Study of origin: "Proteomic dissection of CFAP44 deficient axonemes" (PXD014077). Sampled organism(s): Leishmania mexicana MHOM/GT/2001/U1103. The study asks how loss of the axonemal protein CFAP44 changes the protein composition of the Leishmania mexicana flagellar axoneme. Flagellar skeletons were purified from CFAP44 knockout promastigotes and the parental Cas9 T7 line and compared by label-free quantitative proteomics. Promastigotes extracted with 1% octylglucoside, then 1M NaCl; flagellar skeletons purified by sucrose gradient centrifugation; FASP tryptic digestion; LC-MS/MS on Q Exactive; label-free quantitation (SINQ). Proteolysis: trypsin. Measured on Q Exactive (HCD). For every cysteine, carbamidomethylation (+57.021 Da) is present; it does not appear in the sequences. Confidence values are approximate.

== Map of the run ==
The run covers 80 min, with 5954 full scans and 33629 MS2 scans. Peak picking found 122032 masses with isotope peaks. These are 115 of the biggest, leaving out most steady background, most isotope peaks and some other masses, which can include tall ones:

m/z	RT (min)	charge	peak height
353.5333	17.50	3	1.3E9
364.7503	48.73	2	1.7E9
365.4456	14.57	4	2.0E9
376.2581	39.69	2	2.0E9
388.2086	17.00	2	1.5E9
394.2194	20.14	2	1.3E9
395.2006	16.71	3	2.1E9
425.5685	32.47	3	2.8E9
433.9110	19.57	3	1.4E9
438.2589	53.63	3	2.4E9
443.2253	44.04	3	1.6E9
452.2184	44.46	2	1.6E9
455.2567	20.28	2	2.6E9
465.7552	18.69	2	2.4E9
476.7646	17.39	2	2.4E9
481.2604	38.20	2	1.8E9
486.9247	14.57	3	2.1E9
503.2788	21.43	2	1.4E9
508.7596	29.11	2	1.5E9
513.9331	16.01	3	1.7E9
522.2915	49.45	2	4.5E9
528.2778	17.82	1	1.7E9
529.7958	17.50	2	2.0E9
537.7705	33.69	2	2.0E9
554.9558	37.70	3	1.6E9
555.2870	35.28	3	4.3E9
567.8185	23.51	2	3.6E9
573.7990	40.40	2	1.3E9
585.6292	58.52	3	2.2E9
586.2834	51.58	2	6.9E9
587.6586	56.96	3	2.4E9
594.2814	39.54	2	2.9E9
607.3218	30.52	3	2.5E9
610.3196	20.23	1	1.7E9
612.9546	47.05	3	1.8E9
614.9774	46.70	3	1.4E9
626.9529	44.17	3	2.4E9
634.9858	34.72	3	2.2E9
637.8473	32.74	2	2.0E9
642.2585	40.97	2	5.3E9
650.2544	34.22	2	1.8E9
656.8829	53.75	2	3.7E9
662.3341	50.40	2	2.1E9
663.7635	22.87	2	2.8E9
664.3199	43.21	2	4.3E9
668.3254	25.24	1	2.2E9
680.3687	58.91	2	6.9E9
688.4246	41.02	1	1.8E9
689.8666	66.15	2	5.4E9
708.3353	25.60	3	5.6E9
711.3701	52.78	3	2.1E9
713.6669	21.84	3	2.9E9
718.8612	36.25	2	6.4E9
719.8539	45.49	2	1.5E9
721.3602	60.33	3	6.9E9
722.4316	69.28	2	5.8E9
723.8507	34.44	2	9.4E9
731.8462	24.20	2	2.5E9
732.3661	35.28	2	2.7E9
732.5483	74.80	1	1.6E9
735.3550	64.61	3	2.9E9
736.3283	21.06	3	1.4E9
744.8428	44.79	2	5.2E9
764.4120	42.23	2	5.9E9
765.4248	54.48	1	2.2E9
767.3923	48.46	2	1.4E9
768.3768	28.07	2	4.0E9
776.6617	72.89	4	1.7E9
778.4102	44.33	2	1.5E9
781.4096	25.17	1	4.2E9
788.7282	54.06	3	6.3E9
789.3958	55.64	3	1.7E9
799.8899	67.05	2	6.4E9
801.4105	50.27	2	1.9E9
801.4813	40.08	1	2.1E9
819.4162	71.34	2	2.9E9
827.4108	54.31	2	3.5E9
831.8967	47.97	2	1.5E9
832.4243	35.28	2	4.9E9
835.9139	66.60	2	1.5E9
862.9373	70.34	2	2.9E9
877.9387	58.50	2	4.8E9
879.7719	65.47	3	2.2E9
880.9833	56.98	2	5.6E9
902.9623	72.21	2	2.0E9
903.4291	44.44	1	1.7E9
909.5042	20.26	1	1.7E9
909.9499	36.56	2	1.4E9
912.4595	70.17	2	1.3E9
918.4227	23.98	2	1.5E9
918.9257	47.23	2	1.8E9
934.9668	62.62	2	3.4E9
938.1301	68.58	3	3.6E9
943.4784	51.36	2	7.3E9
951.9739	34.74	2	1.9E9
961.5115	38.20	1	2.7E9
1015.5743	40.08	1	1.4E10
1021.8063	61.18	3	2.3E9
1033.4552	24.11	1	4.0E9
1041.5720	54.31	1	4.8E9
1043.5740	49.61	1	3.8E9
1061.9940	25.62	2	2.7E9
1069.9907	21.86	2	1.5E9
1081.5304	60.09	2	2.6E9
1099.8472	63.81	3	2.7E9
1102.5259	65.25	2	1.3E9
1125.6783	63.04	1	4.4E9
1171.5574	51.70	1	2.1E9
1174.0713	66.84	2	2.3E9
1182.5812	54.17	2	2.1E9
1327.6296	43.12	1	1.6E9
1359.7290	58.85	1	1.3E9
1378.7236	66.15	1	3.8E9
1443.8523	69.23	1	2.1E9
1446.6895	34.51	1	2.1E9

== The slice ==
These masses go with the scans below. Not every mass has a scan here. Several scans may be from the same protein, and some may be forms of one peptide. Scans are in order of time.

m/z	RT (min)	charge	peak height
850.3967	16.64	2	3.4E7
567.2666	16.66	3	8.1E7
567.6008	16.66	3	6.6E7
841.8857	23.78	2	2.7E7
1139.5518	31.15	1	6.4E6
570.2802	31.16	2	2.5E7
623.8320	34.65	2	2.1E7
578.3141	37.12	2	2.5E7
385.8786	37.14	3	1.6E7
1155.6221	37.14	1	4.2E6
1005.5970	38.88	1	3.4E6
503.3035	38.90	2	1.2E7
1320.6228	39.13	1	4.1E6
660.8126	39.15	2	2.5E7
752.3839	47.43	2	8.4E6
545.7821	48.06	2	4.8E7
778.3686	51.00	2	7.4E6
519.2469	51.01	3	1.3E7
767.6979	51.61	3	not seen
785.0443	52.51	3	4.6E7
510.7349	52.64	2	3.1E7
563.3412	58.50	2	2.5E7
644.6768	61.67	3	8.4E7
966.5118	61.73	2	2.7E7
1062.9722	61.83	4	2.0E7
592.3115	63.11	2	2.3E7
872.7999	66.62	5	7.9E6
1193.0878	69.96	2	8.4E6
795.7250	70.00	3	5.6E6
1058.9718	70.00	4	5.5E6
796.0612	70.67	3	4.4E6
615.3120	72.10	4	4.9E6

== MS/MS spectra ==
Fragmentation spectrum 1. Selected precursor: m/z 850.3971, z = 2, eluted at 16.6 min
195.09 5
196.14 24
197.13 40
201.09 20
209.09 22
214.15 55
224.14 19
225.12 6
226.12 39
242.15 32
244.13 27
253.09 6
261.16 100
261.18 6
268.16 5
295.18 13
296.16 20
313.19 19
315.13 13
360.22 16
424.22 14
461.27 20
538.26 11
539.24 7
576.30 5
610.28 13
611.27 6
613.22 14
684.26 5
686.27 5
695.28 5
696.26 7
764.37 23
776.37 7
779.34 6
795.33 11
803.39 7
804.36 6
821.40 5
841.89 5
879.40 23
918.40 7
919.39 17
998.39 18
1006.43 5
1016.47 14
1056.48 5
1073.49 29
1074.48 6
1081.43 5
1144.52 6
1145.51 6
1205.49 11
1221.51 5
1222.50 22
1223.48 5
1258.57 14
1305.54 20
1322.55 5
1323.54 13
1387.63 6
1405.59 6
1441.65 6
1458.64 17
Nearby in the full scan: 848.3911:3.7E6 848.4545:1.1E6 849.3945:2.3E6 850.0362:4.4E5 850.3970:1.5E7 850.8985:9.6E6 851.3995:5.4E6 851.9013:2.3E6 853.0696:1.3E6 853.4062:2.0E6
Putative peptide: QLAENAGHDSTDTVNK - 0.99
Peak identities: [(195.09, "int GH"), (201.09, "int AE"), (214.15, "a2"), (224.14, "b2-H2O"), (225.12, "b2-NH3"), (242.15, "b2"), (244.13, "y2-NH3"), (253.09, "int HD"), (261.16, "y2"), (295.18, "b3-H2O"), (296.16, "b3-NH3"), (313.19, "b3"), (315.13, "int AEN"), (360.22, "y3"), (424.22, "b4-H2O"), (461.27, "y4"), (538.26, "b5-H2O"), (539.24, "b5-NH3"), (576.30, "y5"), (610.28, "b6-NH3"), (764.37, "y7"), (804.36, "b8-NH3"), (821.40, "b8"), (841.89, "parent-NH3²⁺"), (879.40, "y8"), (918.40, "b9-H2O"), (919.39, "b9-NH3"), (1006.43, "b10-NH3"), (1016.47, "y9"), (1073.49, "y10"), (1144.52, "y11"), (1221.51, "b12-H2O"), (1222.50, "b12-NH3"), (1258.57, "y12"), (1323.54, "b13-NH3"), (1458.64, "y14")]

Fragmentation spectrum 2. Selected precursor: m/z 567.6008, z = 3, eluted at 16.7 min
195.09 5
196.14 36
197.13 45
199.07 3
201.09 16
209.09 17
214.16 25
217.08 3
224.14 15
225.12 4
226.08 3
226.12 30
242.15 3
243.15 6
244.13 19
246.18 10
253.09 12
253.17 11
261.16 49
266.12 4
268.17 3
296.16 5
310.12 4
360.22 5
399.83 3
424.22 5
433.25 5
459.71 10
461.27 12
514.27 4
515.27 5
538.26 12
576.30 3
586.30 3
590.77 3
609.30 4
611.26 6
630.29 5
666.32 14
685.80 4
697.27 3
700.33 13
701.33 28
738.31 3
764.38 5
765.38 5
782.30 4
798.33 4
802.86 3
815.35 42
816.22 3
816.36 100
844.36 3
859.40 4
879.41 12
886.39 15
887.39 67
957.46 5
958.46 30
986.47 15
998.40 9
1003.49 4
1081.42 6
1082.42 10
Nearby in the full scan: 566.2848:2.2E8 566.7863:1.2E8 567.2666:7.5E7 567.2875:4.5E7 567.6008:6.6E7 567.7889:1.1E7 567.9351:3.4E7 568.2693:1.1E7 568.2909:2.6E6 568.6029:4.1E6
Putative peptide: QLAENAGHDSTDTVNK at M+1 - 0.90
Peak identities: [(214.16, "a2"), (224.14, "b2-H2O"), (225.12, "b2-NH3"), (242.15, "b2"), (243.15, "y2-H2O"), (244.13, "y2-NH3"), (261.16, "y2"), (266.12, "int AGH"), (296.16, "b3-NH3"), (310.12, "int GHD"), (360.22, "y3"), (424.22, "b4-H2O"), (459.71, "b9-H2O²⁺"), (461.27, "y4"), (538.26, "b5-H2O"), (576.30, "y5"), (609.30, "b6-H2O"), (611.26, "b12-H2O²⁺"), (666.32, "b7-H2O"), (685.80, "y13-NH3²⁺"), (764.38, "y7"), (765.38, "y7 13C"), (879.41, "y8")]

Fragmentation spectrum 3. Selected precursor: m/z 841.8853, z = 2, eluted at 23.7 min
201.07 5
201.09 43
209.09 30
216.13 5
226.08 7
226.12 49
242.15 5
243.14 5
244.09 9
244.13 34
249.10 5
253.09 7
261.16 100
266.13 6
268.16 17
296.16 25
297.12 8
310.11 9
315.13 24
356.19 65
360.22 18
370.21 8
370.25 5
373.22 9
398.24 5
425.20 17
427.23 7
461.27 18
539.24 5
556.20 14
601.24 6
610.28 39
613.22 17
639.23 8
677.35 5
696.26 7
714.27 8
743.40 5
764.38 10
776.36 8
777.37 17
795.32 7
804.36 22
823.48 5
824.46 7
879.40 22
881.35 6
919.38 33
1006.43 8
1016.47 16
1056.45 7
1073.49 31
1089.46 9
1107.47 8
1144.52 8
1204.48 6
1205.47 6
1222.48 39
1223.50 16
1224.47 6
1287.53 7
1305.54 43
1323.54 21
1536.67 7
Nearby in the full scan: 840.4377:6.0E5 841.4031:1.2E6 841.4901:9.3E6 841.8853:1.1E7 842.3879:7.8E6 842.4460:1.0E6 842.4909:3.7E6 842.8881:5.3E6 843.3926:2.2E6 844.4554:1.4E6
Compared with scan 1, this peptide measures about 17.02 Da lighter. Shared peaks include that scan's y2, y3, y4, y7, y8, y9, y10 and y11. Shifted by that mass: that scan's b3 to 296.16, b8 to 804.36.
Putative peptide: (pyro)-QLAENAGHDSTDTVNK - 0.99
Peak identities: [(201.09, "int AE"), (226.08, "int EN-H2O"), (243.14, "y2-H2O"), (244.09, "int EN"), (244.13, "y2-NH3"), (253.09, "int HD"), (261.16, "y2"), (266.13, "int AGH"), (268.16, "a3"), (296.16, "b3"), (297.12, "int AEN-H2O"), (310.11, "int GHD"), (315.13, "int AEN"), (360.22, "y3"), (425.20, "b4"), (461.27, "y4"), (539.24, "b5"), (610.28, "b6"), (677.35, "y6"), (764.38, "y7"), (777.37, "y15-H2O²⁺"), (804.36, "b8"), (879.40, "y8"), (919.38, "b9"), (1006.43, "b10"), (1016.47, "y9"), (1056.45, "y10-NH3"), (1073.49, "y10"), (1089.46, "b11-H2O"), (1107.47, "b11"), (1144.52, "y11"), (1204.48, "b12-H2O"), (1205.47, "b12-NH3"), (1222.48, "b12"), (1305.54, "b13-H2O"), (1323.54, "b13"), (1536.67, "b15")]

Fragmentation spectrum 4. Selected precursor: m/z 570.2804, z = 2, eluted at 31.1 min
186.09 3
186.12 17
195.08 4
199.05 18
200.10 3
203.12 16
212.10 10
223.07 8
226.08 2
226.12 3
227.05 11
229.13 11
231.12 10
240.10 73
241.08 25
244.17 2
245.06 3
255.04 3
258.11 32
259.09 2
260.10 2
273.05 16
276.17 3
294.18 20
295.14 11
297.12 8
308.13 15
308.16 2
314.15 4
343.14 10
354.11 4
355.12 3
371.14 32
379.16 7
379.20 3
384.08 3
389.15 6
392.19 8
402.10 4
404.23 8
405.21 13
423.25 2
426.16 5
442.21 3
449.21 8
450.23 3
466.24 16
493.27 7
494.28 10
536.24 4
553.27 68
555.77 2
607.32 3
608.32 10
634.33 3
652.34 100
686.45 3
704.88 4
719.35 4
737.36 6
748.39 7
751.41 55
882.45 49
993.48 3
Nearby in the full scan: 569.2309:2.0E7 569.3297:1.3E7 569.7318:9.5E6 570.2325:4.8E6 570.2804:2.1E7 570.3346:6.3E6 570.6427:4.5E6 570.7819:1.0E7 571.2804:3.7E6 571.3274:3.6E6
Putative peptide: EQMVVSGYAR - 0.99
Peak identities: [(203.12, "int MV-CO"), (229.13, "y2-NH3"), (231.12, "int MV"), (240.10, "b2-H2O"), (241.08, "b2-NH3"), (258.11, "b2"), (308.13, "int SGY"), (371.14, "b3-H2O"), (379.16, "int SGYA"), (389.15, "b3"), (392.19, "y3-NH3"), (449.21, "y4-NH3"), (466.24, "y4"), (536.24, "y5-NH3"), (553.27, "y5"), (634.33, "y6-H2O"), (652.34, "y6"), (751.41, "y7"), (882.45, "y8"), (993.48, "y9-NH3")]

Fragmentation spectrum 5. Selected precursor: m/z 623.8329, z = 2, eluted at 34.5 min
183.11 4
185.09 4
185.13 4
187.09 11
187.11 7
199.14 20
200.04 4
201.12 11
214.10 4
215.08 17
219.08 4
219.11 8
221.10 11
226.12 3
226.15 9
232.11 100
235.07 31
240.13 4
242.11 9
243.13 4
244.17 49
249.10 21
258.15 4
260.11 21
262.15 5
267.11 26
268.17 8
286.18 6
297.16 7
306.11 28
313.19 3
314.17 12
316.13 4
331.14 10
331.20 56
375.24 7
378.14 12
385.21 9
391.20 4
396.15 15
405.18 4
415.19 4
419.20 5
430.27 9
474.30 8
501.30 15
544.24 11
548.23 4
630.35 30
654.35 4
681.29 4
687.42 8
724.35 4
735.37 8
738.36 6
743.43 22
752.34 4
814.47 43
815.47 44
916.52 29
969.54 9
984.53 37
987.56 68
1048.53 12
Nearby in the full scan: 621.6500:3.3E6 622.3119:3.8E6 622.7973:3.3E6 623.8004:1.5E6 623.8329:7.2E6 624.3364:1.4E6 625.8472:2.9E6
Putative peptide: CVATGANVVLSR - 0.99
Peak identities: [(232.11, "a2"), (260.11, "b2"), (262.15, "y2"), (313.19, "int NVV"), (331.14, "b3"), (375.24, "y3"), (474.30, "y4"), (687.42, "y6"), (815.47, "y8"), (916.52, "y9"), (969.54, "y10-H2O"), (987.56, "y10")]

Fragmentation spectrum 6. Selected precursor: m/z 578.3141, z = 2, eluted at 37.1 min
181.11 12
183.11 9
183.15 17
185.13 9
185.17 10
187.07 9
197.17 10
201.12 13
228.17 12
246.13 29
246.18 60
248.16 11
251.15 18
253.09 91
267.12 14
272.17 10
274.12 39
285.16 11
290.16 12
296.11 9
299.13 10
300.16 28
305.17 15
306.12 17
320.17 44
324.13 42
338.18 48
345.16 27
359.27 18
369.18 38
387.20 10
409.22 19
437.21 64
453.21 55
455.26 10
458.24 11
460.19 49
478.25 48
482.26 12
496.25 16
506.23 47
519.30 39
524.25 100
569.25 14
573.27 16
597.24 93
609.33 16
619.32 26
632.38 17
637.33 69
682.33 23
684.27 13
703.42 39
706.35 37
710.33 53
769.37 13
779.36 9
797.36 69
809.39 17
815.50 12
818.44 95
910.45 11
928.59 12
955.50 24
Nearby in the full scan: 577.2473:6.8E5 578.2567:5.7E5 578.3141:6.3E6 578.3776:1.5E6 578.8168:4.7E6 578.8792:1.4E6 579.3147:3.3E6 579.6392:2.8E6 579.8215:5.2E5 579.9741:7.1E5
Putative peptide: SLHDAICIVK - 0.99
Peak identities: [(183.11, "b2-H2O"), (185.13, "int AI"), (187.07, "int DA"), (201.12, "b2"), (228.17, "y2-H2O"), (246.13, "int IC-CO"), (246.18, "y2"), (251.15, "int LH"), (253.09, "int HD"), (274.12, "int IC"), (300.16, "int DAI"), (320.17, "b3-H2O"), (324.13, "int HDA"), (338.18, "b3"), (345.16, "int AIC"), (359.27, "y3"), (387.20, "int ICI"), (437.21, "int LHDA"), (453.21, "b4"), (460.19, "int DAIC"), (478.25, "y8²⁺"), (496.25, "b9-H2O²⁺"), (506.23, "b5-H2O"), (519.30, "y4"), (524.25, "b5"), (609.33, "a6"), (619.32, "b6-H2O"), (632.38, "y5"), (637.33, "b6"), (703.42, "y6"), (769.37, "a7"), (779.36, "b7-H2O"), (797.36, "b7"), (818.44, "y7"), (910.45, "b8"), (955.50, "y8")]

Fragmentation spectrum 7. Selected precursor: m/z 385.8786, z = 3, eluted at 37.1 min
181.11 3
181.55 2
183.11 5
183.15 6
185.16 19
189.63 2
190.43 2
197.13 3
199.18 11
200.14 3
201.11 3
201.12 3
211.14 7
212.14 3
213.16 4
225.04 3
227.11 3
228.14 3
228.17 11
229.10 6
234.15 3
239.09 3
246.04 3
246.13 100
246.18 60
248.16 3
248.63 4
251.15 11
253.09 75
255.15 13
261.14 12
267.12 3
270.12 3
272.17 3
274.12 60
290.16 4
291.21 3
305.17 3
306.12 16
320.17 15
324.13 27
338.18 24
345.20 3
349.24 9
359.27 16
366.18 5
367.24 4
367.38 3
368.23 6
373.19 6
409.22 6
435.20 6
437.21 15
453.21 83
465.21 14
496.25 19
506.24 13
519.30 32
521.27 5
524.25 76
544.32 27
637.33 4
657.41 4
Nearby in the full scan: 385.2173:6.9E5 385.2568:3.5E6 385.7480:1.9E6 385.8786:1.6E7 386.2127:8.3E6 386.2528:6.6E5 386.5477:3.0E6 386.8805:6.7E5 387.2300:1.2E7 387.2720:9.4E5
Same neutral mass as scan 6, at another charge and at about the same time. Recurring here: scan 6's b2, b3, b4, b5, b6, y2, y3 and y4.
Putative peptide: SLHDAICIVK - 0.99
Peak identities: [(183.11, "b2-H2O"), (201.12, "b2"), (227.11, "b4²⁺"), (228.17, "y2-H2O"), (246.18, "y2"), (320.17, "b3-H2O"), (324.13, "int HDA"), (338.18, "b3"), (359.27, "y3"), (366.18, "int LHD"), (373.19, "int CIV"), (435.20, "b4-H2O"), (437.21, "int LHDA"), (453.21, "b4"), (496.25, "b9-H2O²⁺"), (506.24, "b5-H2O"), (519.30, "y4"), (524.25, "b5"), (637.33, "b6")]

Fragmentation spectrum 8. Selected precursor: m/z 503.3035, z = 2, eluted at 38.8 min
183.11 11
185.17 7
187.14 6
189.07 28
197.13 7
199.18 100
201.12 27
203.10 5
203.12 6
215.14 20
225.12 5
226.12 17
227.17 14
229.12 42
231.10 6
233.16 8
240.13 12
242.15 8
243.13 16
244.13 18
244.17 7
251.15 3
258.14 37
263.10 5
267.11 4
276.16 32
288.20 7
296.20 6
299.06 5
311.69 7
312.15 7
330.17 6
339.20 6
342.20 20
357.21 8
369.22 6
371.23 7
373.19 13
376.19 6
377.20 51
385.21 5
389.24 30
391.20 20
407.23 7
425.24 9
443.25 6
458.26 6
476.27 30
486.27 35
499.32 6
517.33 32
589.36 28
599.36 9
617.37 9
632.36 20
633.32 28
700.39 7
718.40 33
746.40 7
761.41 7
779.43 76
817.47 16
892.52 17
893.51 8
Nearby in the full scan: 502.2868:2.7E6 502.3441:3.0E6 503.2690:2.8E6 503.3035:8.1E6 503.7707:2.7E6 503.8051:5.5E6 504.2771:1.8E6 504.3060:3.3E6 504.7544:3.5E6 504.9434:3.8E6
Putative peptide: IIFDKLEK - 0.99
Peak identities: [(199.18, "a2"), (227.17, "b2"), (258.14, "y2-H2O"), (276.16, "y2"), (357.21, "b6-NH3²⁺"), (371.23, "y3-H2O"), (376.19, "int IFD"), (389.24, "y3"), (391.20, "int FDK"), (499.32, "y4-H2O"), (517.33, "y4"), (599.36, "b5-H2O"), (617.37, "b5"), (632.36, "y5"), (761.41, "y6-H2O"), (779.43, "y6"), (892.52, "y7")]

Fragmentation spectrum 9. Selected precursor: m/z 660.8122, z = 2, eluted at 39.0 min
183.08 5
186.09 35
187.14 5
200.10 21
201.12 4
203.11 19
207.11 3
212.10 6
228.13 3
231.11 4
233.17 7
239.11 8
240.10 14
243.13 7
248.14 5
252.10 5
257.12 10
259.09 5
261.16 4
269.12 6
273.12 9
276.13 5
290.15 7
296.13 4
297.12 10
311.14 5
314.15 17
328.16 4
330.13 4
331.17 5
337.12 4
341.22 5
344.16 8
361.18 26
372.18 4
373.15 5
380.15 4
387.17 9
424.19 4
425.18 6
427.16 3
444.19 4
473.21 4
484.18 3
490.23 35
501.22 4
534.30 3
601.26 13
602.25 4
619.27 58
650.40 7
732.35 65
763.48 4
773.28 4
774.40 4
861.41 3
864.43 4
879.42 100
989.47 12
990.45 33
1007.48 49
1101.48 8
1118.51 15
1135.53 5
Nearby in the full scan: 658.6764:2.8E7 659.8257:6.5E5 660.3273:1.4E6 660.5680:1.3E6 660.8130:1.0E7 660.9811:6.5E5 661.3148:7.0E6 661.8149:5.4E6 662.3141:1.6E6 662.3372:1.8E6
Putative peptide: GGAQQFIEEADR - 0.99
Peak identities: [(186.09, "b3"), (200.10, "int AQ"), (233.17, "int FI-CO"), (243.13, "int IE"), (248.14, "int QF-CO"), (257.12, "int QQ"), (259.09, "int EE"), (261.16, "int FI"), (273.12, "y2-NH3"), (276.13, "int QF"), (290.15, "y2"), (296.13, "b4-H2O"), (297.12, "b4-NH3"), (314.15, "b4"), (328.16, "int AQQ"), (330.13, "int EEA"), (344.16, "y3-NH3"), (361.18, "y3"), (424.19, "b5-H2O"), (425.18, "b5-NH3"), (490.23, "y4"), (601.26, "y5-H2O"), (619.27, "y5"), (732.35, "y6"), (861.41, "y7-H2O"), (879.42, "y7"), (989.47, "y8-H2O"), (990.45, "y8-NH3"), (1007.48, "y8"), (1118.51, "y9-NH3"), (1135.53, "y9")]

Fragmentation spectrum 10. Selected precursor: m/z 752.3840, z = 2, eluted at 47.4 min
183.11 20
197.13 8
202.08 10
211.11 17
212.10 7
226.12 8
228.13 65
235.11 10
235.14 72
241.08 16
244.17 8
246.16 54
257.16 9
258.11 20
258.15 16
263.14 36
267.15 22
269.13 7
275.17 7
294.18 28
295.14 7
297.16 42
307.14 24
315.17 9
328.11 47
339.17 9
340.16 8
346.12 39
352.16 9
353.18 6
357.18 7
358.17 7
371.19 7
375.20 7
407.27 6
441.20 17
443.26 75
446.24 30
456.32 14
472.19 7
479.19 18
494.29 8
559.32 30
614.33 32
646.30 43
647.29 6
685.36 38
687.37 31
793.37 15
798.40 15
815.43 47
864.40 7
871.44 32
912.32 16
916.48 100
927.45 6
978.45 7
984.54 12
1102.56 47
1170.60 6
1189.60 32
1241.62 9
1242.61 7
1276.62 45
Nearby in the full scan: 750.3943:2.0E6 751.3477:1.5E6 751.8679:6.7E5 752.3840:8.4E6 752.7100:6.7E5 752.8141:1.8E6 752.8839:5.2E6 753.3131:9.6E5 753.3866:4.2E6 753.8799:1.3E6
Putative peptide: LNSSWTQQLAEAR - 0.99
Peak identities: [(202.08, "int NS"), (211.11, "b2-NH3"), (228.13, "b2"), (246.16, "y2"), (297.16, "b3-H2O"), (315.17, "b3"), (358.17, "y3-NH3"), (375.20, "y3"), (446.24, "y4"), (559.32, "y5"), (687.37, "y6"), (798.40, "y7-NH3"), (815.43, "y7"), (916.48, "y8"), (1102.56, "y9"), (1189.60, "y10"), (1276.62, "y11")]

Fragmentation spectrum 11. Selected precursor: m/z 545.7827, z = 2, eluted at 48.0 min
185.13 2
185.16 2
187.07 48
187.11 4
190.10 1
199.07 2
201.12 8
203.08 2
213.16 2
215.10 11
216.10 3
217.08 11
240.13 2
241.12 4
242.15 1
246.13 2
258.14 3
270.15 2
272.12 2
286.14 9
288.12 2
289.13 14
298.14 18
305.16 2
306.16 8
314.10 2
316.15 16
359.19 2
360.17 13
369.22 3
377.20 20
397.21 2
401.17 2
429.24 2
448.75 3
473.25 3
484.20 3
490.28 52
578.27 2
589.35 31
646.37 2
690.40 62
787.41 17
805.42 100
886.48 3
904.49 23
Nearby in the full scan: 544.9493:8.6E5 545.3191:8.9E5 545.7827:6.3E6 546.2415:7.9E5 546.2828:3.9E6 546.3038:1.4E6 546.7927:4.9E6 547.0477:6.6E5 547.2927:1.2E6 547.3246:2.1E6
Putative peptide: DAVDTVIAMR - 0.99
Peak identities: [(185.13, "int IA"), (185.16, "int VI-CO"), (187.07, "b2"), (187.11, "int VD-CO"), (199.07, "int DT-H2O"), (201.12, "int TV"), (203.08, "int AM"), (213.16, "int VI"), (215.10, "int VD"), (217.08, "int DT"), (258.14, "a3"), (286.14, "b3"), (289.13, "y2-NH3"), (298.14, "int VDT-H2O"), (306.16, "y2"), (316.15, "int VDT"), (360.17, "y3-NH3"), (377.20, "y3"), (401.17, "b4"), (429.24, "int DTVI"), (473.25, "y4-NH3"), (484.20, "b5-H2O"), (490.28, "y4"), (589.35, "y5"), (690.40, "y6"), (787.41, "y7-H2O"), (805.42, "y7"), (886.48, "y8-H2O"), (904.49, "y8")]

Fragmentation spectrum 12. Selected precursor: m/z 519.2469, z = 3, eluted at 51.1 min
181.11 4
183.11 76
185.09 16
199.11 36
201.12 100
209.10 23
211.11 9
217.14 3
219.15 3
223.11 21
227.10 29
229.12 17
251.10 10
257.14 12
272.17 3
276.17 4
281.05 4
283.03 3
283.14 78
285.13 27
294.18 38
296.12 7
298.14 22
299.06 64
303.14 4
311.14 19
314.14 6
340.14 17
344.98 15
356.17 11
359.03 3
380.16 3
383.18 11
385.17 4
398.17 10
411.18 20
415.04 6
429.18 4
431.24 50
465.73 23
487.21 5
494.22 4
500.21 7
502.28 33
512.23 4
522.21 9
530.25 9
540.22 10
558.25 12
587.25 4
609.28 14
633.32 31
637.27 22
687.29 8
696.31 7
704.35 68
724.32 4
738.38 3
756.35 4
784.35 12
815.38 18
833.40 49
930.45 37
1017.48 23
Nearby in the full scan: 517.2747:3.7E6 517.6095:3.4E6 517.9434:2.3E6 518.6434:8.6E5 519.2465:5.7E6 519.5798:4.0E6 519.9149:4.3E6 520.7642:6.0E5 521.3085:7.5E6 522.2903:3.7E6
Putative peptide: EVFYSPEAMAHFK - 0.99
Peak identities: [(181.11, "int AH-CO"), (185.09, "int SP"), (199.11, "int PE-CO"), (201.12, "a2"), (209.10, "int AH"), (211.11, "b2-H2O"), (223.11, "int YS-CO"), (227.10, "int PE"), (229.12, "b2"), (251.10, "int YS"), (257.14, "int HF-CO"), (276.17, "y2-H2O"), (283.14, "int FY-CO"), (285.13, "int HF"), (294.18, "y2"), (296.12, "int SPE-H2O"), (298.14, "int PEA"), (311.14, "int FY"), (314.14, "int SPE"), (340.14, "int MAH"), (356.17, "int AHF"), (380.16, "int FYS-H2O"), (385.17, "int SPEA"), (398.17, "int FYS"), (411.18, "int AMAH"), (429.18, "int PEAM"), (431.24, "y3"), (465.73, "y8²⁺"), (500.21, "int PEAMA"), (502.28, "y4"), (633.32, "y5"), (637.27, "int PEAMAH"), (696.31, "b12-H2O²⁺"), (704.35, "y6"), (815.38, "y7-H2O"), (833.40, "y7"), (930.45, "y8"), (1017.48, "y9")]

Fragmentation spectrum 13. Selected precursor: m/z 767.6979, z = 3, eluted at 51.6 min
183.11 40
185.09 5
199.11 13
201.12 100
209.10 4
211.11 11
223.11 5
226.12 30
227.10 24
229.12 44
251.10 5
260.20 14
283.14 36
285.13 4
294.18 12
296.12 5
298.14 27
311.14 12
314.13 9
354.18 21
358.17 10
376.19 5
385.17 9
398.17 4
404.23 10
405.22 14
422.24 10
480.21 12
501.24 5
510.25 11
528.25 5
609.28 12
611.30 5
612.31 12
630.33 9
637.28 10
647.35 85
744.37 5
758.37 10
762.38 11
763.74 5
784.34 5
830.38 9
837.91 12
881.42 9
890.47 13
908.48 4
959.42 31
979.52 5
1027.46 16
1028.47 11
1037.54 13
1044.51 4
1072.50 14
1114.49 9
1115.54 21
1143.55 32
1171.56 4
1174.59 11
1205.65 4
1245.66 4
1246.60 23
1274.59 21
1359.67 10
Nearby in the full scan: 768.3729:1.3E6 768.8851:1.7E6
Putative peptide: EVFYSPEAMAHFKDPQQFK at M+2 - 0.99
Peak identities: [(201.12, "a2"), (211.11, "b2-H2O"), (229.12, "b2"), (294.18, "y2"), (296.12, "int SPE-H2O"), (298.14, "int PEA"), (314.13, "int SPE"), (354.18, "int PQQ"), (358.17, "b3-H2O"), (376.19, "b3"), (385.17, "int SPEA"), (398.17, "int FYS"), (404.23, "y3-H2O"), (405.22, "y3-NH3"), (422.24, "y3"), (528.25, "int HFKD"), (630.33, "y5-NH3"), (637.28, "int PEAMAH"), (647.35, "y5"), (744.37, "y6-H2O"), (762.38, "y6"), (890.47, "y7"), (1037.54, "y8"), (1174.59, "y9"), (1245.66, "y10"), (1359.67, "y11-NH3")]

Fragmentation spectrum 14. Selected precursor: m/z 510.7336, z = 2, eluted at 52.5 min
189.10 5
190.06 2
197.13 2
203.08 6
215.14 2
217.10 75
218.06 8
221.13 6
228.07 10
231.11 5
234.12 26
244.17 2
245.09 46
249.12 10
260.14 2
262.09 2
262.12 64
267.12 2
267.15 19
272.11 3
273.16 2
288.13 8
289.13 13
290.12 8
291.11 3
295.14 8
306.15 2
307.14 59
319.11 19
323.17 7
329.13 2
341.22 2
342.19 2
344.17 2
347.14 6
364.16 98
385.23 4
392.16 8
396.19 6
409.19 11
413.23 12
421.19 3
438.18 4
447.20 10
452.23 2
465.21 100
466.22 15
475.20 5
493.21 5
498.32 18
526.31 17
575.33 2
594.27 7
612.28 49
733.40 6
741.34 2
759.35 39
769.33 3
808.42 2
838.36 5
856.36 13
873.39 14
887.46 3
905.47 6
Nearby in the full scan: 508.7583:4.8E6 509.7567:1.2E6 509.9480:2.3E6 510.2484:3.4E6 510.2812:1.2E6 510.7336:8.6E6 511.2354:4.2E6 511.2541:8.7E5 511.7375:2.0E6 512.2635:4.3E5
Putative peptide: FNFFTGCK - 0.99
Peak identities: [(190.06, "int GC-CO"), (218.06, "int GC"), (221.13, "int FT-CO"), (231.11, "int FT-H2O"), (234.12, "a2"), (245.09, "b2-NH3"), (249.12, "int FT"), (262.12, "b2"), (267.15, "int FF-CO"), (288.13, "int FTG-H2O"), (289.13, "y2-H2O"), (290.12, "y2-NH3"), (295.14, "int FF"), (306.15, "int FTG"), (307.14, "y2"), (319.11, "int TGC"), (347.14, "y3-NH3"), (364.16, "y3"), (392.16, "b3-NH3"), (396.19, "int FFT"), (409.19, "b3"), (447.20, "y4-H2O"), (465.21, "y4"), (594.27, "y5-H2O"), (612.28, "y5"), (741.34, "y6-H2O"), (759.35, "y6"), (856.36, "y7-NH3"), (873.39, "y7")]

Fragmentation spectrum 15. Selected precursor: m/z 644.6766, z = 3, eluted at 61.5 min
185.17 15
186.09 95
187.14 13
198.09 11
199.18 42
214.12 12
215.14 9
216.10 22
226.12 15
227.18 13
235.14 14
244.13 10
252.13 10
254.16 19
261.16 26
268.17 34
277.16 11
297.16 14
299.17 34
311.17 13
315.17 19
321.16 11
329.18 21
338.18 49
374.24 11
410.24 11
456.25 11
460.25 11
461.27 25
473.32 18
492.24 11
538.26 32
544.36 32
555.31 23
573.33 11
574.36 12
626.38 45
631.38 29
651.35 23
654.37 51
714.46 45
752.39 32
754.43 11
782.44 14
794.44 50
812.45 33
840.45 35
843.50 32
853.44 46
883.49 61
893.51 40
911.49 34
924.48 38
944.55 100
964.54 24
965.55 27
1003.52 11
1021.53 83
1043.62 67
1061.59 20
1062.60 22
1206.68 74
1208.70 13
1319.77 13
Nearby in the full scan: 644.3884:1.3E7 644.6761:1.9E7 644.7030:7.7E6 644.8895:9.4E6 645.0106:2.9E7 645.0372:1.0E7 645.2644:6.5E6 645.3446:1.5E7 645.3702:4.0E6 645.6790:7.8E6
Putative peptide: PRPFGVWAPATTLAEYR - 0.99
Peak identities: [(254.16, "b2"), (321.16, "y2-NH3"), (338.18, "y2"), (456.25, "b8²⁺"), (538.26, "y4"), (555.31, "b5"), (626.38, "a6"), (651.35, "y5"), (654.37, "b6"), (752.39, "y6"), (812.45, "a7"), (840.45, "b7"), (853.44, "y7"), (883.49, "a8"), (911.49, "b8"), (924.48, "y8"), (1003.52, "y9-H2O"), (1021.53, "y9")]
Probable second peptide in the scan: LLPAVYGLSLNK, 2+, precursor 644.39. Ions: b2 227.18, y2 261.16, y3 374.24, y4 461.27, y5 574.36, y6 631.38, y7 794.44, y8 893.51, y9 964.54

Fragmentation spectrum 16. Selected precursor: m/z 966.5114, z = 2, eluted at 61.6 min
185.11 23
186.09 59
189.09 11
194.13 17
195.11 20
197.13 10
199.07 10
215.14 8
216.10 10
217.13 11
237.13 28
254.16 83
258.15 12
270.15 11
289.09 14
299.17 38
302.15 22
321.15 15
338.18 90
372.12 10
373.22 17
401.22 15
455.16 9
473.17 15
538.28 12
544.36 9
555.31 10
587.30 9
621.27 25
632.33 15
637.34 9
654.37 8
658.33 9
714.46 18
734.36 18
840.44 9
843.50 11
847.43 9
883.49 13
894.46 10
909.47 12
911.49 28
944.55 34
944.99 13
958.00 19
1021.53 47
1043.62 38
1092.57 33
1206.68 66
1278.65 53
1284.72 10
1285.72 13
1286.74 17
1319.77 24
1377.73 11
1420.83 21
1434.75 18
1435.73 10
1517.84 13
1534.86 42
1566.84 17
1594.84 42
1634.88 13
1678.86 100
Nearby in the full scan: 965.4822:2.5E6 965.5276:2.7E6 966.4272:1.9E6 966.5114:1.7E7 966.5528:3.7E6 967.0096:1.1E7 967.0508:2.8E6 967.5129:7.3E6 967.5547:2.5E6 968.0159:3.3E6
Same neutral mass as scan 15, in a different charge state and at about the same time. Shared peaks include that scan's b2, b5, b6, b8, y2 and y9.
Putative peptide: PRPFGVWAPATTLAEYR - 0.90
Peak identities: [(197.13, "int TL-H2O"), (215.14, "int TL"), (237.13, "b2-NH3"), (254.16, "b2"), (270.15, "int PAT"), (302.15, "int PFG"), (321.15, "y2-NH3"), (338.18, "y2"), (401.22, "int PFGV"), (538.28, "b5-NH3"), (555.31, "b5"), (632.33, "b12-H2O²⁺"), (637.34, "b6-NH3"), (654.37, "b6"), (658.33, "int PFGVWA"), (883.49, "a8"), (894.46, "b8-NH3"), (909.47, "y16-NH3²⁺"), (911.49, "b8"), (958.00, "parent-NH3²⁺"), (1021.53, "y9"), (1092.57, "y10"), (1278.65, "y11"), (1377.73, "y12"), (1434.75, "y13"), (1566.84, "a15"), (1594.84, "b15"), (1678.86, "y15")]

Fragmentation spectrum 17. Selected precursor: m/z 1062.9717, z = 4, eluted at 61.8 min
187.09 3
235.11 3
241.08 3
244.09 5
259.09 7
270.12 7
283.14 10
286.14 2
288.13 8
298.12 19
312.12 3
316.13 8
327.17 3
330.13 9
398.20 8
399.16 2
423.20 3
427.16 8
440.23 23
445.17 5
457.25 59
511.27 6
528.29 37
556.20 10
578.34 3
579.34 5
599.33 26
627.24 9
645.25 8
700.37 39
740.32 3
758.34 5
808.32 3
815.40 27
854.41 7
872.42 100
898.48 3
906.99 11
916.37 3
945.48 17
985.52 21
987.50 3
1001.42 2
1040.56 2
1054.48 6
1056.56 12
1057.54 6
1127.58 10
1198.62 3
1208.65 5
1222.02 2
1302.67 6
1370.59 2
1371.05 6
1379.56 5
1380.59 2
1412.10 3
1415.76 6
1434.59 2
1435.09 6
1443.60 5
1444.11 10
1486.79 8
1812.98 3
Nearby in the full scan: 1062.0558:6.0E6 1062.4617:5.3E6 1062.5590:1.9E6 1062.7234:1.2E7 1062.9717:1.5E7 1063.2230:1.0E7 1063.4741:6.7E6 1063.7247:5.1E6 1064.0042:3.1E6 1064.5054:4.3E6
Putative peptide: EWEEAINNSPWDHM(ox)SHVWQYSDQYAAALGDTAAPGQR at M+2 - 0.75; or EWEEAINNSPW(ox)DHMSHVWQYSDQYAAALGDTAAPGQR at M+2 - 0.05; or EWEEAINNSPWDHMSHVW(ox)QYSDQYAAALGDTAAPGQR at M+2 - 0.05; or something unlisted - 0.15
Positional isomers that this scan does not fully resolve.
Peak identities, assuming the first: [(235.11, "int YA"), (241.08, "int EE-H2O"), (244.09, "int DQ"), (259.09, "int EE"), (283.14, "int PGQ"), (286.14, "int LGD"), (288.13, "a2"), (298.12, "b2-H2O"), (312.12, "int EEA-H2O"), (316.13, "b2"), (330.13, "int EEA"), (399.16, "int PWD"), (427.16, "b3-H2O"), (440.23, "y4-NH3"), (445.17, "b3"), (457.25, "y4"), (511.27, "y5-NH3"), (528.29, "y5"), (556.20, "b4-H2O"), (599.33, "y6"), (627.24, "b5-H2O"), (645.25, "b5"), (700.37, "y7"), (740.32, "b6-H2O"), (758.34, "b6"), (815.40, "y8"), (854.41, "y9-H2O"), (872.42, "y9"), (985.52, "y10"), (1127.58, "y12"), (1198.62, "y13"), (1371.05, "b22-NH3²⁺"), (1379.56, "b22²⁺"), (1434.59, "b23-H2O²⁺"), (1435.09, "b23-NH3²⁺"), (1443.60, "b23²⁺"), (1444.11, "b23²⁺ 13C")]

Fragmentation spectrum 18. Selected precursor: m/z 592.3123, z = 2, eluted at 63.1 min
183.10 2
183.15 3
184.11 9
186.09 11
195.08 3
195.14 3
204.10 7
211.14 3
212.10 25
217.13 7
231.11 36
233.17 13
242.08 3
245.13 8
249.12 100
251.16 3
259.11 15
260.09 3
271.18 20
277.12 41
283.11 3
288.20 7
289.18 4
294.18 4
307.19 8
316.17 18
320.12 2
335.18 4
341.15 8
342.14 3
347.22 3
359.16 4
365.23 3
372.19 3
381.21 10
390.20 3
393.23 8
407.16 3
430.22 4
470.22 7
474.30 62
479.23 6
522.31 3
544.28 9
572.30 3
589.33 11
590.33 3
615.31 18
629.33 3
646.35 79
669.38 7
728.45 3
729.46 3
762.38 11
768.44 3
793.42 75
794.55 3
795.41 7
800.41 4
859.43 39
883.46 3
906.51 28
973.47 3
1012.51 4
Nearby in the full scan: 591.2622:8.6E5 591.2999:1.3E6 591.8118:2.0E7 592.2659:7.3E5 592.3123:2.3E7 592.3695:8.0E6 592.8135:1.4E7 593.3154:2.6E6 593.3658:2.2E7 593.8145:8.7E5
Putative peptide: IPNPFAYSFK - 0.90
Peak identities: [(183.15, "a2"), (211.14, "b2"), (294.18, "y2"), (381.21, "y3"), (430.22, "y7²⁺"), (544.28, "y4"), (615.31, "y5"), (762.38, "y6"), (859.43, "y7"), (973.47, "y8")]
Probable second peptide in the scan: EFLFGDSVIR, 2+, precursor 591.81. Ions: b2 277.12, y2 288.20, b3 390.20, y4 474.30, y5 589.33, y6 646.35, y7 793.42, y8 906.51

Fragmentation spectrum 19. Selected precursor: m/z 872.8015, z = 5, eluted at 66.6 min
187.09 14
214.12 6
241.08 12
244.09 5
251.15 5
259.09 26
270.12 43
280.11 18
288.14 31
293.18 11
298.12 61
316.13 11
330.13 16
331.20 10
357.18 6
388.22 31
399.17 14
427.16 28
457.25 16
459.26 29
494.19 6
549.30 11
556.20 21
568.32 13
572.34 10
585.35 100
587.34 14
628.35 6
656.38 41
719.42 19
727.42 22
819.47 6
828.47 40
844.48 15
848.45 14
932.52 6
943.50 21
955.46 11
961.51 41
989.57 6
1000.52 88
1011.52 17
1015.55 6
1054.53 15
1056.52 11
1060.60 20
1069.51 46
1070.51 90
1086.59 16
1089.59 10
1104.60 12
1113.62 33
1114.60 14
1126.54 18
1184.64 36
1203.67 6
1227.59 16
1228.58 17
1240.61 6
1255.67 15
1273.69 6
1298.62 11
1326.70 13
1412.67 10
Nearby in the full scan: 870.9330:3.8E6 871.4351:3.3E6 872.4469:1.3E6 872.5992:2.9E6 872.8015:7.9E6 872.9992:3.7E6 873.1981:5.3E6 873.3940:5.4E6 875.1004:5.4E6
Putative peptide: EWEEAINNSPWDHMSHVWQYSDQYAAALGDTAAPGQRK at M+1 - 0.80; or something unlisted - 0.20
Peak identities: [(214.12, "int AAA"), (241.08, "int EE-H2O"), (244.09, "int DQ"), (259.09, "int EE"), (288.14, "a2"), (293.18, "y5²⁺"), (298.12, "b2-H2O"), (316.13, "b2"), (330.13, "int EEA"), (357.18, "int ALGD"), (399.17, "int PWD"), (427.16, "b3-H2O"), (494.19, "int QYSD"), (556.20, "b4-H2O"), (568.32, "y5-NH3"), (585.35, "y5"), (628.35, "y13²⁺"), (656.38, "y6"), (727.42, "y7"), (828.47, "y8"), (943.50, "y9"), (1000.52, "y10"), (1184.64, "y12"), (1255.67, "y13"), (1326.70, "y14")]

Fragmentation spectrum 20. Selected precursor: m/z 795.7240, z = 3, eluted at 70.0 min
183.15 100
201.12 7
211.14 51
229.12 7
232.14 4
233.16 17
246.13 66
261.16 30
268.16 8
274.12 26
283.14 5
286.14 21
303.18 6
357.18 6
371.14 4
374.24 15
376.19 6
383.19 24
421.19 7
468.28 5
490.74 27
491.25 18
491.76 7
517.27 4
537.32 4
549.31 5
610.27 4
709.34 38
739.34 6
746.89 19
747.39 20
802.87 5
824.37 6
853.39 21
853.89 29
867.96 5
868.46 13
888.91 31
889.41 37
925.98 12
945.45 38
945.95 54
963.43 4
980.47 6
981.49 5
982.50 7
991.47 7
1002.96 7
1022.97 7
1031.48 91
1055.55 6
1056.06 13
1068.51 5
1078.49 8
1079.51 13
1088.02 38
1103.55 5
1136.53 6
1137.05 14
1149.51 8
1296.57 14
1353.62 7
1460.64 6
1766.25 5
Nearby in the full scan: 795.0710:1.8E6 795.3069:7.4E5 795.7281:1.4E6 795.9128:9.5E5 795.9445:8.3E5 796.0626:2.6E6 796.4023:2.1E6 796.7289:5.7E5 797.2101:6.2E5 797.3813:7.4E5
Putative peptide: LPIGDLATQYFADRDVFCAGR - 0.99
Peak identities: [(183.15, "a2"), (201.12, "int DL-CO"), (211.14, "b2"), (229.12, "int DL"), (232.14, "y2"), (268.16, "int PIG"), (286.14, "int IGD"), (303.18, "y3"), (357.18, "int GDLA"), (383.19, "int PIGD"), (490.74, "y8²⁺"), (610.27, "y5"), (709.34, "y6"), (802.87, "y13²⁺"), (824.37, "y7"), (853.39, "y14²⁺"), (853.89, "y14²⁺ 13C"), (888.91, "y15²⁺"), (889.41, "y15²⁺ 13C"), (945.45, "y16²⁺"), (945.95, "y16²⁺ 13C"), (963.43, "y8-NH3"), (980.47, "y8"), (1002.96, "y17²⁺"), (1022.97, "y18-NH3²⁺"), (1031.48, "y18²⁺"), (1055.55, "b10-NH3"), (1068.51, "b19-H2O²⁺"), (1078.49, "y9-NH3"), (1079.51, "y19-NH3²⁺"), (1088.02, "y19²⁺"), (1136.53, "y20²⁺"), (1149.51, "y10-NH3"), (1296.57, "y11-NH3")]

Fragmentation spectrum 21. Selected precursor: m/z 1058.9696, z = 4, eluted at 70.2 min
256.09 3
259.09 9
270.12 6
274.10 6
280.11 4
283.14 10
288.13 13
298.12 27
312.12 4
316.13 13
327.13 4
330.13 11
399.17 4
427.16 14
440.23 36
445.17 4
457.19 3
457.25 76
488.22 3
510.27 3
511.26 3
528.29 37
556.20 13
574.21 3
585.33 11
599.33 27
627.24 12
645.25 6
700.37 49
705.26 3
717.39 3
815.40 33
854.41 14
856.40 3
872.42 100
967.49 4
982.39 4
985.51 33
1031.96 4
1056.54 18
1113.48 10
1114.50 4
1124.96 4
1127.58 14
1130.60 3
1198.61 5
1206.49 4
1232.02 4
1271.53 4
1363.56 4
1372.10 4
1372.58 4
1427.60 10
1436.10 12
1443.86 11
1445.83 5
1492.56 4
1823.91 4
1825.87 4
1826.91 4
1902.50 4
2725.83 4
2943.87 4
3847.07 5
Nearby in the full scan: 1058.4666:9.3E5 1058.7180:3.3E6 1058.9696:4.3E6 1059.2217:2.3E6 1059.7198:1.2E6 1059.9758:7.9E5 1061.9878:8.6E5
Putative peptide: EWEEAIN(deam)NSPWDHMSHVWQYSDQYAAALGDTAAPGQR at M+1 - 0.25; or EWEEAINN(deam)SPWDHMSHVWQYSDQYAAALGDTAAPGQR at M+1 - 0.25; or EWEEAINNSPWDHMSHVWQ(deam)YSDQYAAALGDTAAPGQR at M+1 - 0.15; or EWEEAINNSPWDHMSHVWQYSDQ(deam)YAAALGDTAAPGQR at M+1 - 0.10; or something unlisted - 0.25
Peak identities, assuming the first: [(256.09, "int GDT-H2O"), (259.09, "int EE"), (274.10, "int GDT"), (283.14, "int PGQ"), (288.13, "a2"), (298.12, "b2-H2O"), (312.12, "int EEA-H2O"), (316.13, "b2"), (330.13, "int EEA"), (399.17, "int PWD"), (427.16, "b3-H2O"), (440.23, "y4-NH3"), (445.17, "b3"), (457.25, "y4"), (511.26, "y5-NH3"), (528.29, "y5"), (556.20, "b4-H2O"), (574.21, "b4"), (599.33, "y6"), (627.24, "b5-H2O"), (645.25, "b5"), (700.37, "y7"), (815.40, "y8"), (854.41, "y9-H2O"), (872.42, "y9"), (967.49, "y10-H2O"), (985.51, "y10"), (1056.54, "y11"), (1127.58, "y12"), (1198.61, "y13"), (1363.56, "b22-NH3²⁺"), (1436.10, "b23²⁺")]

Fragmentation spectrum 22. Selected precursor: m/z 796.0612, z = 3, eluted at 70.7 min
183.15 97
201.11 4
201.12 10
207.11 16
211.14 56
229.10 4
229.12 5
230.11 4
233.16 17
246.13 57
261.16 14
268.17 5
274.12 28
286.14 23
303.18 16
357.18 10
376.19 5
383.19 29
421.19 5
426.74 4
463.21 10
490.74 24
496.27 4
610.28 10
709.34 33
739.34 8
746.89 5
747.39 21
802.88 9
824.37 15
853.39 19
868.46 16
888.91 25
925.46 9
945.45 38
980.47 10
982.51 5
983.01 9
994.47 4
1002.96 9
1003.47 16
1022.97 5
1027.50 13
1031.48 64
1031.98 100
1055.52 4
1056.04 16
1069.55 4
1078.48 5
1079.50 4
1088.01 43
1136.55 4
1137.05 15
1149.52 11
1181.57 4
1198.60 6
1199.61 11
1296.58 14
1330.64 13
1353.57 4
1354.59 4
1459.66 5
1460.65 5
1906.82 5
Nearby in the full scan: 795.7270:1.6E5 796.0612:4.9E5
Putative peptide: LPIGDLATQYFADRDVFCAGR at M+1 - 0.99
Peak identities: [(183.15, "a2"), (201.12, "int DL-CO"), (211.14, "b2"), (229.12, "int DL"), (230.11, "int TQ"), (268.17, "int PIG"), (286.14, "int IGD"), (303.18, "y3"), (357.18, "int GDLA"), (383.19, "int PIGD"), (463.21, "y4"), (490.74, "y8²⁺"), (496.27, "b5"), (610.28, "y5"), (709.34, "y6"), (802.88, "y13²⁺"), (824.37, "y7"), (853.39, "y14²⁺"), (888.91, "y15²⁺"), (945.45, "y16²⁺"), (980.47, "y8"), (1002.96, "y17²⁺"), (1022.97, "y18-NH3²⁺"), (1031.48, "y18²⁺"), (1031.98, "y18²⁺ 13C"), (1055.52, "b10-NH3"), (1078.48, "y9-NH3"), (1079.50, "y19-NH3²⁺"), (1088.01, "y19²⁺"), (1136.55, "y20²⁺"), (1137.05, "y20²⁺ 13C"), (1149.52, "y10-NH3"), (1296.58, "y11-NH3"), (1459.66, "y12-NH3")]

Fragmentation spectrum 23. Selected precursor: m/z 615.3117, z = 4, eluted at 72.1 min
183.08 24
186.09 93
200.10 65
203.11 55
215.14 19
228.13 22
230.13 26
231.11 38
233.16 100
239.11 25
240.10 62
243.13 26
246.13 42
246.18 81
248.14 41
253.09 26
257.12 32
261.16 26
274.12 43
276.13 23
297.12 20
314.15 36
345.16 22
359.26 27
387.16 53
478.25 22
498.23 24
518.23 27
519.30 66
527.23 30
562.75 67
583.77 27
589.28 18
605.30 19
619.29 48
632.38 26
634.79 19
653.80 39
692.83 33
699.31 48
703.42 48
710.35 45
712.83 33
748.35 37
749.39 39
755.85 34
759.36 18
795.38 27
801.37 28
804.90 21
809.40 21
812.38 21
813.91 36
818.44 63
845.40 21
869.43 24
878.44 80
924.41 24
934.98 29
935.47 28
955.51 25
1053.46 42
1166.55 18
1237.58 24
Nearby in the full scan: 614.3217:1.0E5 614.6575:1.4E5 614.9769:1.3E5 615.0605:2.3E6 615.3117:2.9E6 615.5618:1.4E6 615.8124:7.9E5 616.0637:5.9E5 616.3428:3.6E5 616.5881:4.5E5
Putative peptide: GGAQQFIEEADRSLHDAICIVK at M+1 - 0.99
Peak identities: [(186.09, "b3"), (246.18, "y2"), (257.12, "int GAQ"), (297.12, "b4-NH3"), (314.15, "b4"), (345.16, "int AIC"), (359.26, "y3"), (478.25, "y8²⁺"), (519.30, "y4"), (589.28, "b6"), (632.38, "y5"), (703.42, "y6"), (749.39, "y13²⁺"), (804.90, "y14-H2O²⁺"), (813.91, "y14²⁺"), (818.44, "y7"), (869.43, "y15-H2O²⁺"), (878.44, "y15²⁺"), (934.98, "y16²⁺"), (955.51, "y8")]

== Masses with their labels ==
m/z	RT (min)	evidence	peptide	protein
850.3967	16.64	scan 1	QLAENAGHDSTDTVNK	T-complex protein 1 subunit eta (E9B6R4)
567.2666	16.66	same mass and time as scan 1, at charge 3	QLAENAGHDSTDTVNK	T-complex protein 1 subunit eta (E9B6R4)
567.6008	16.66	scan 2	QLAENAGHDSTDTVNK at M+1	T-complex protein 1 subunit eta (E9B6R4)
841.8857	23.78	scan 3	(pyro)-QLAENAGHDSTDTVNK	T-complex protein 1 subunit eta (E9B6R4)
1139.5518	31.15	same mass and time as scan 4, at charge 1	EQMVVSGYAR	T-complex protein 1 subunit eta (E9B6R4)
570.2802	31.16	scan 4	EQMVVSGYAR	T-complex protein 1 subunit eta (E9B6R4)
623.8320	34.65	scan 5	CVATGANVVLSR	T-complex protein 1 subunit eta (E9B6R4)
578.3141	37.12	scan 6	SLHDAICIVK	T-complex protein 1 subunit eta (E9B6R4)
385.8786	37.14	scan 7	SLHDAICIVK	T-complex protein 1 subunit eta (E9B6R4)
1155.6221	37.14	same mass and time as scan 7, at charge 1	SLHDAICIVK	T-complex protein 1 subunit eta (E9B6R4)
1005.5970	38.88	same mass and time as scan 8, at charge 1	IIFDKLEK	T-complex protein 1 subunit eta (E9B6R4)
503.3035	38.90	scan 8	IIFDKLEK	T-complex protein 1 subunit eta (E9B6R4)
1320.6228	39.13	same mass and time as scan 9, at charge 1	GGAQQFIEEADR	T-complex protein 1 subunit eta (E9B6R4)
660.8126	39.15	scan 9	GGAQQFIEEADR	T-complex protein 1 subunit eta (E9B6R4)
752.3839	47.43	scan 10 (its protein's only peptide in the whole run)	LNSSWTQQLAEAR	Uncharacterized protein (E9AW51) (rests on one peptide)
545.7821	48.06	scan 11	DAVDTVIAMR	Cytochrome c oxidase VII (E9AXJ2)
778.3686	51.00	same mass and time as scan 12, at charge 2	EVFYSPEAMAHFK	Cytochrome c oxidase VII (E9AXJ2)
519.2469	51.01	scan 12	EVFYSPEAMAHFK	Cytochrome c oxidase VII (E9AXJ2)
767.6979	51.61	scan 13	EVFYSPEAMAHFKDPQQFK at M+2	Cytochrome c oxidase VII (E9AXJ2)
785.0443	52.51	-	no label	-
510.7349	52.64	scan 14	FNFFTGCK	T-complex protein 1 subunit eta (E9B6R4)
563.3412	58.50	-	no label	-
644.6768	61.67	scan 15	PRPFGVWAPATTLAEYR	Cytochrome c oxidase VII (E9AXJ2)
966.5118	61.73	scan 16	PRPFGVWAPATTLAEYR	Cytochrome c oxidase VII (E9AXJ2)
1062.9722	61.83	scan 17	EWEEAINNSPWDHM(ox)SHVWQYSDQYAAALGDTAAPGQR at M+2 (site uncertain)	Cytochrome c oxidase VII (E9AXJ2)
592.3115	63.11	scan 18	IPNPFAYSFK	Cytochrome c oxidase VII (E9AXJ2)
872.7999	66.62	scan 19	EWEEAINNSPWDHMSHVWQYSDQYAAALGDTAAPGQRK at M+1 (uncertain)	Cytochrome c oxidase VII (E9AXJ2), if the peptide is right
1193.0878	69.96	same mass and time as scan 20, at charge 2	LPIGDLATQYFADRDVFCAGR	T-complex protein 1 subunit eta (E9B6R4)
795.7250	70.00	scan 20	LPIGDLATQYFADRDVFCAGR	T-complex protein 1 subunit eta (E9B6R4)
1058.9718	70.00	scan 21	EWEEAIN(deam)NSPWDHMSHVWQYSDQYAAALGDTAAPGQR at M+1 (only a guess)	Cytochrome c oxidase VII (E9AXJ2), if the peptide is right
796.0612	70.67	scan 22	LPIGDLATQYFADRDVFCAGR at M+1	T-complex protein 1 subunit eta (E9B6R4)
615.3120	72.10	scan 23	GGAQQFIEEADRSLHDAICIVK at M+1	T-complex protein 1 subunit eta (E9B6R4)

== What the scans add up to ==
- Scans 1, 2, 3, 4, 5, 6, 7, 8, 9, 14, 20, 22 and 23: 9 peptides of T-complex protein 1 subunit eta (LMXM_34_3860, E9B6R4). These scans cover residues 271-311, 356-363, 374-395, 429-438 and 446-461 of its 570 residues.
- Scans 11, 12, 13, 15, 16, 17 and 18: 6 peptides of Cytochrome c oxidase VII (LMXM_25_1130, E9AXJ2). These scans cover residues 2-18, 21-30, 38-66 and 123-159 of its 165 residues. Scans 19 and 21 may belong here too.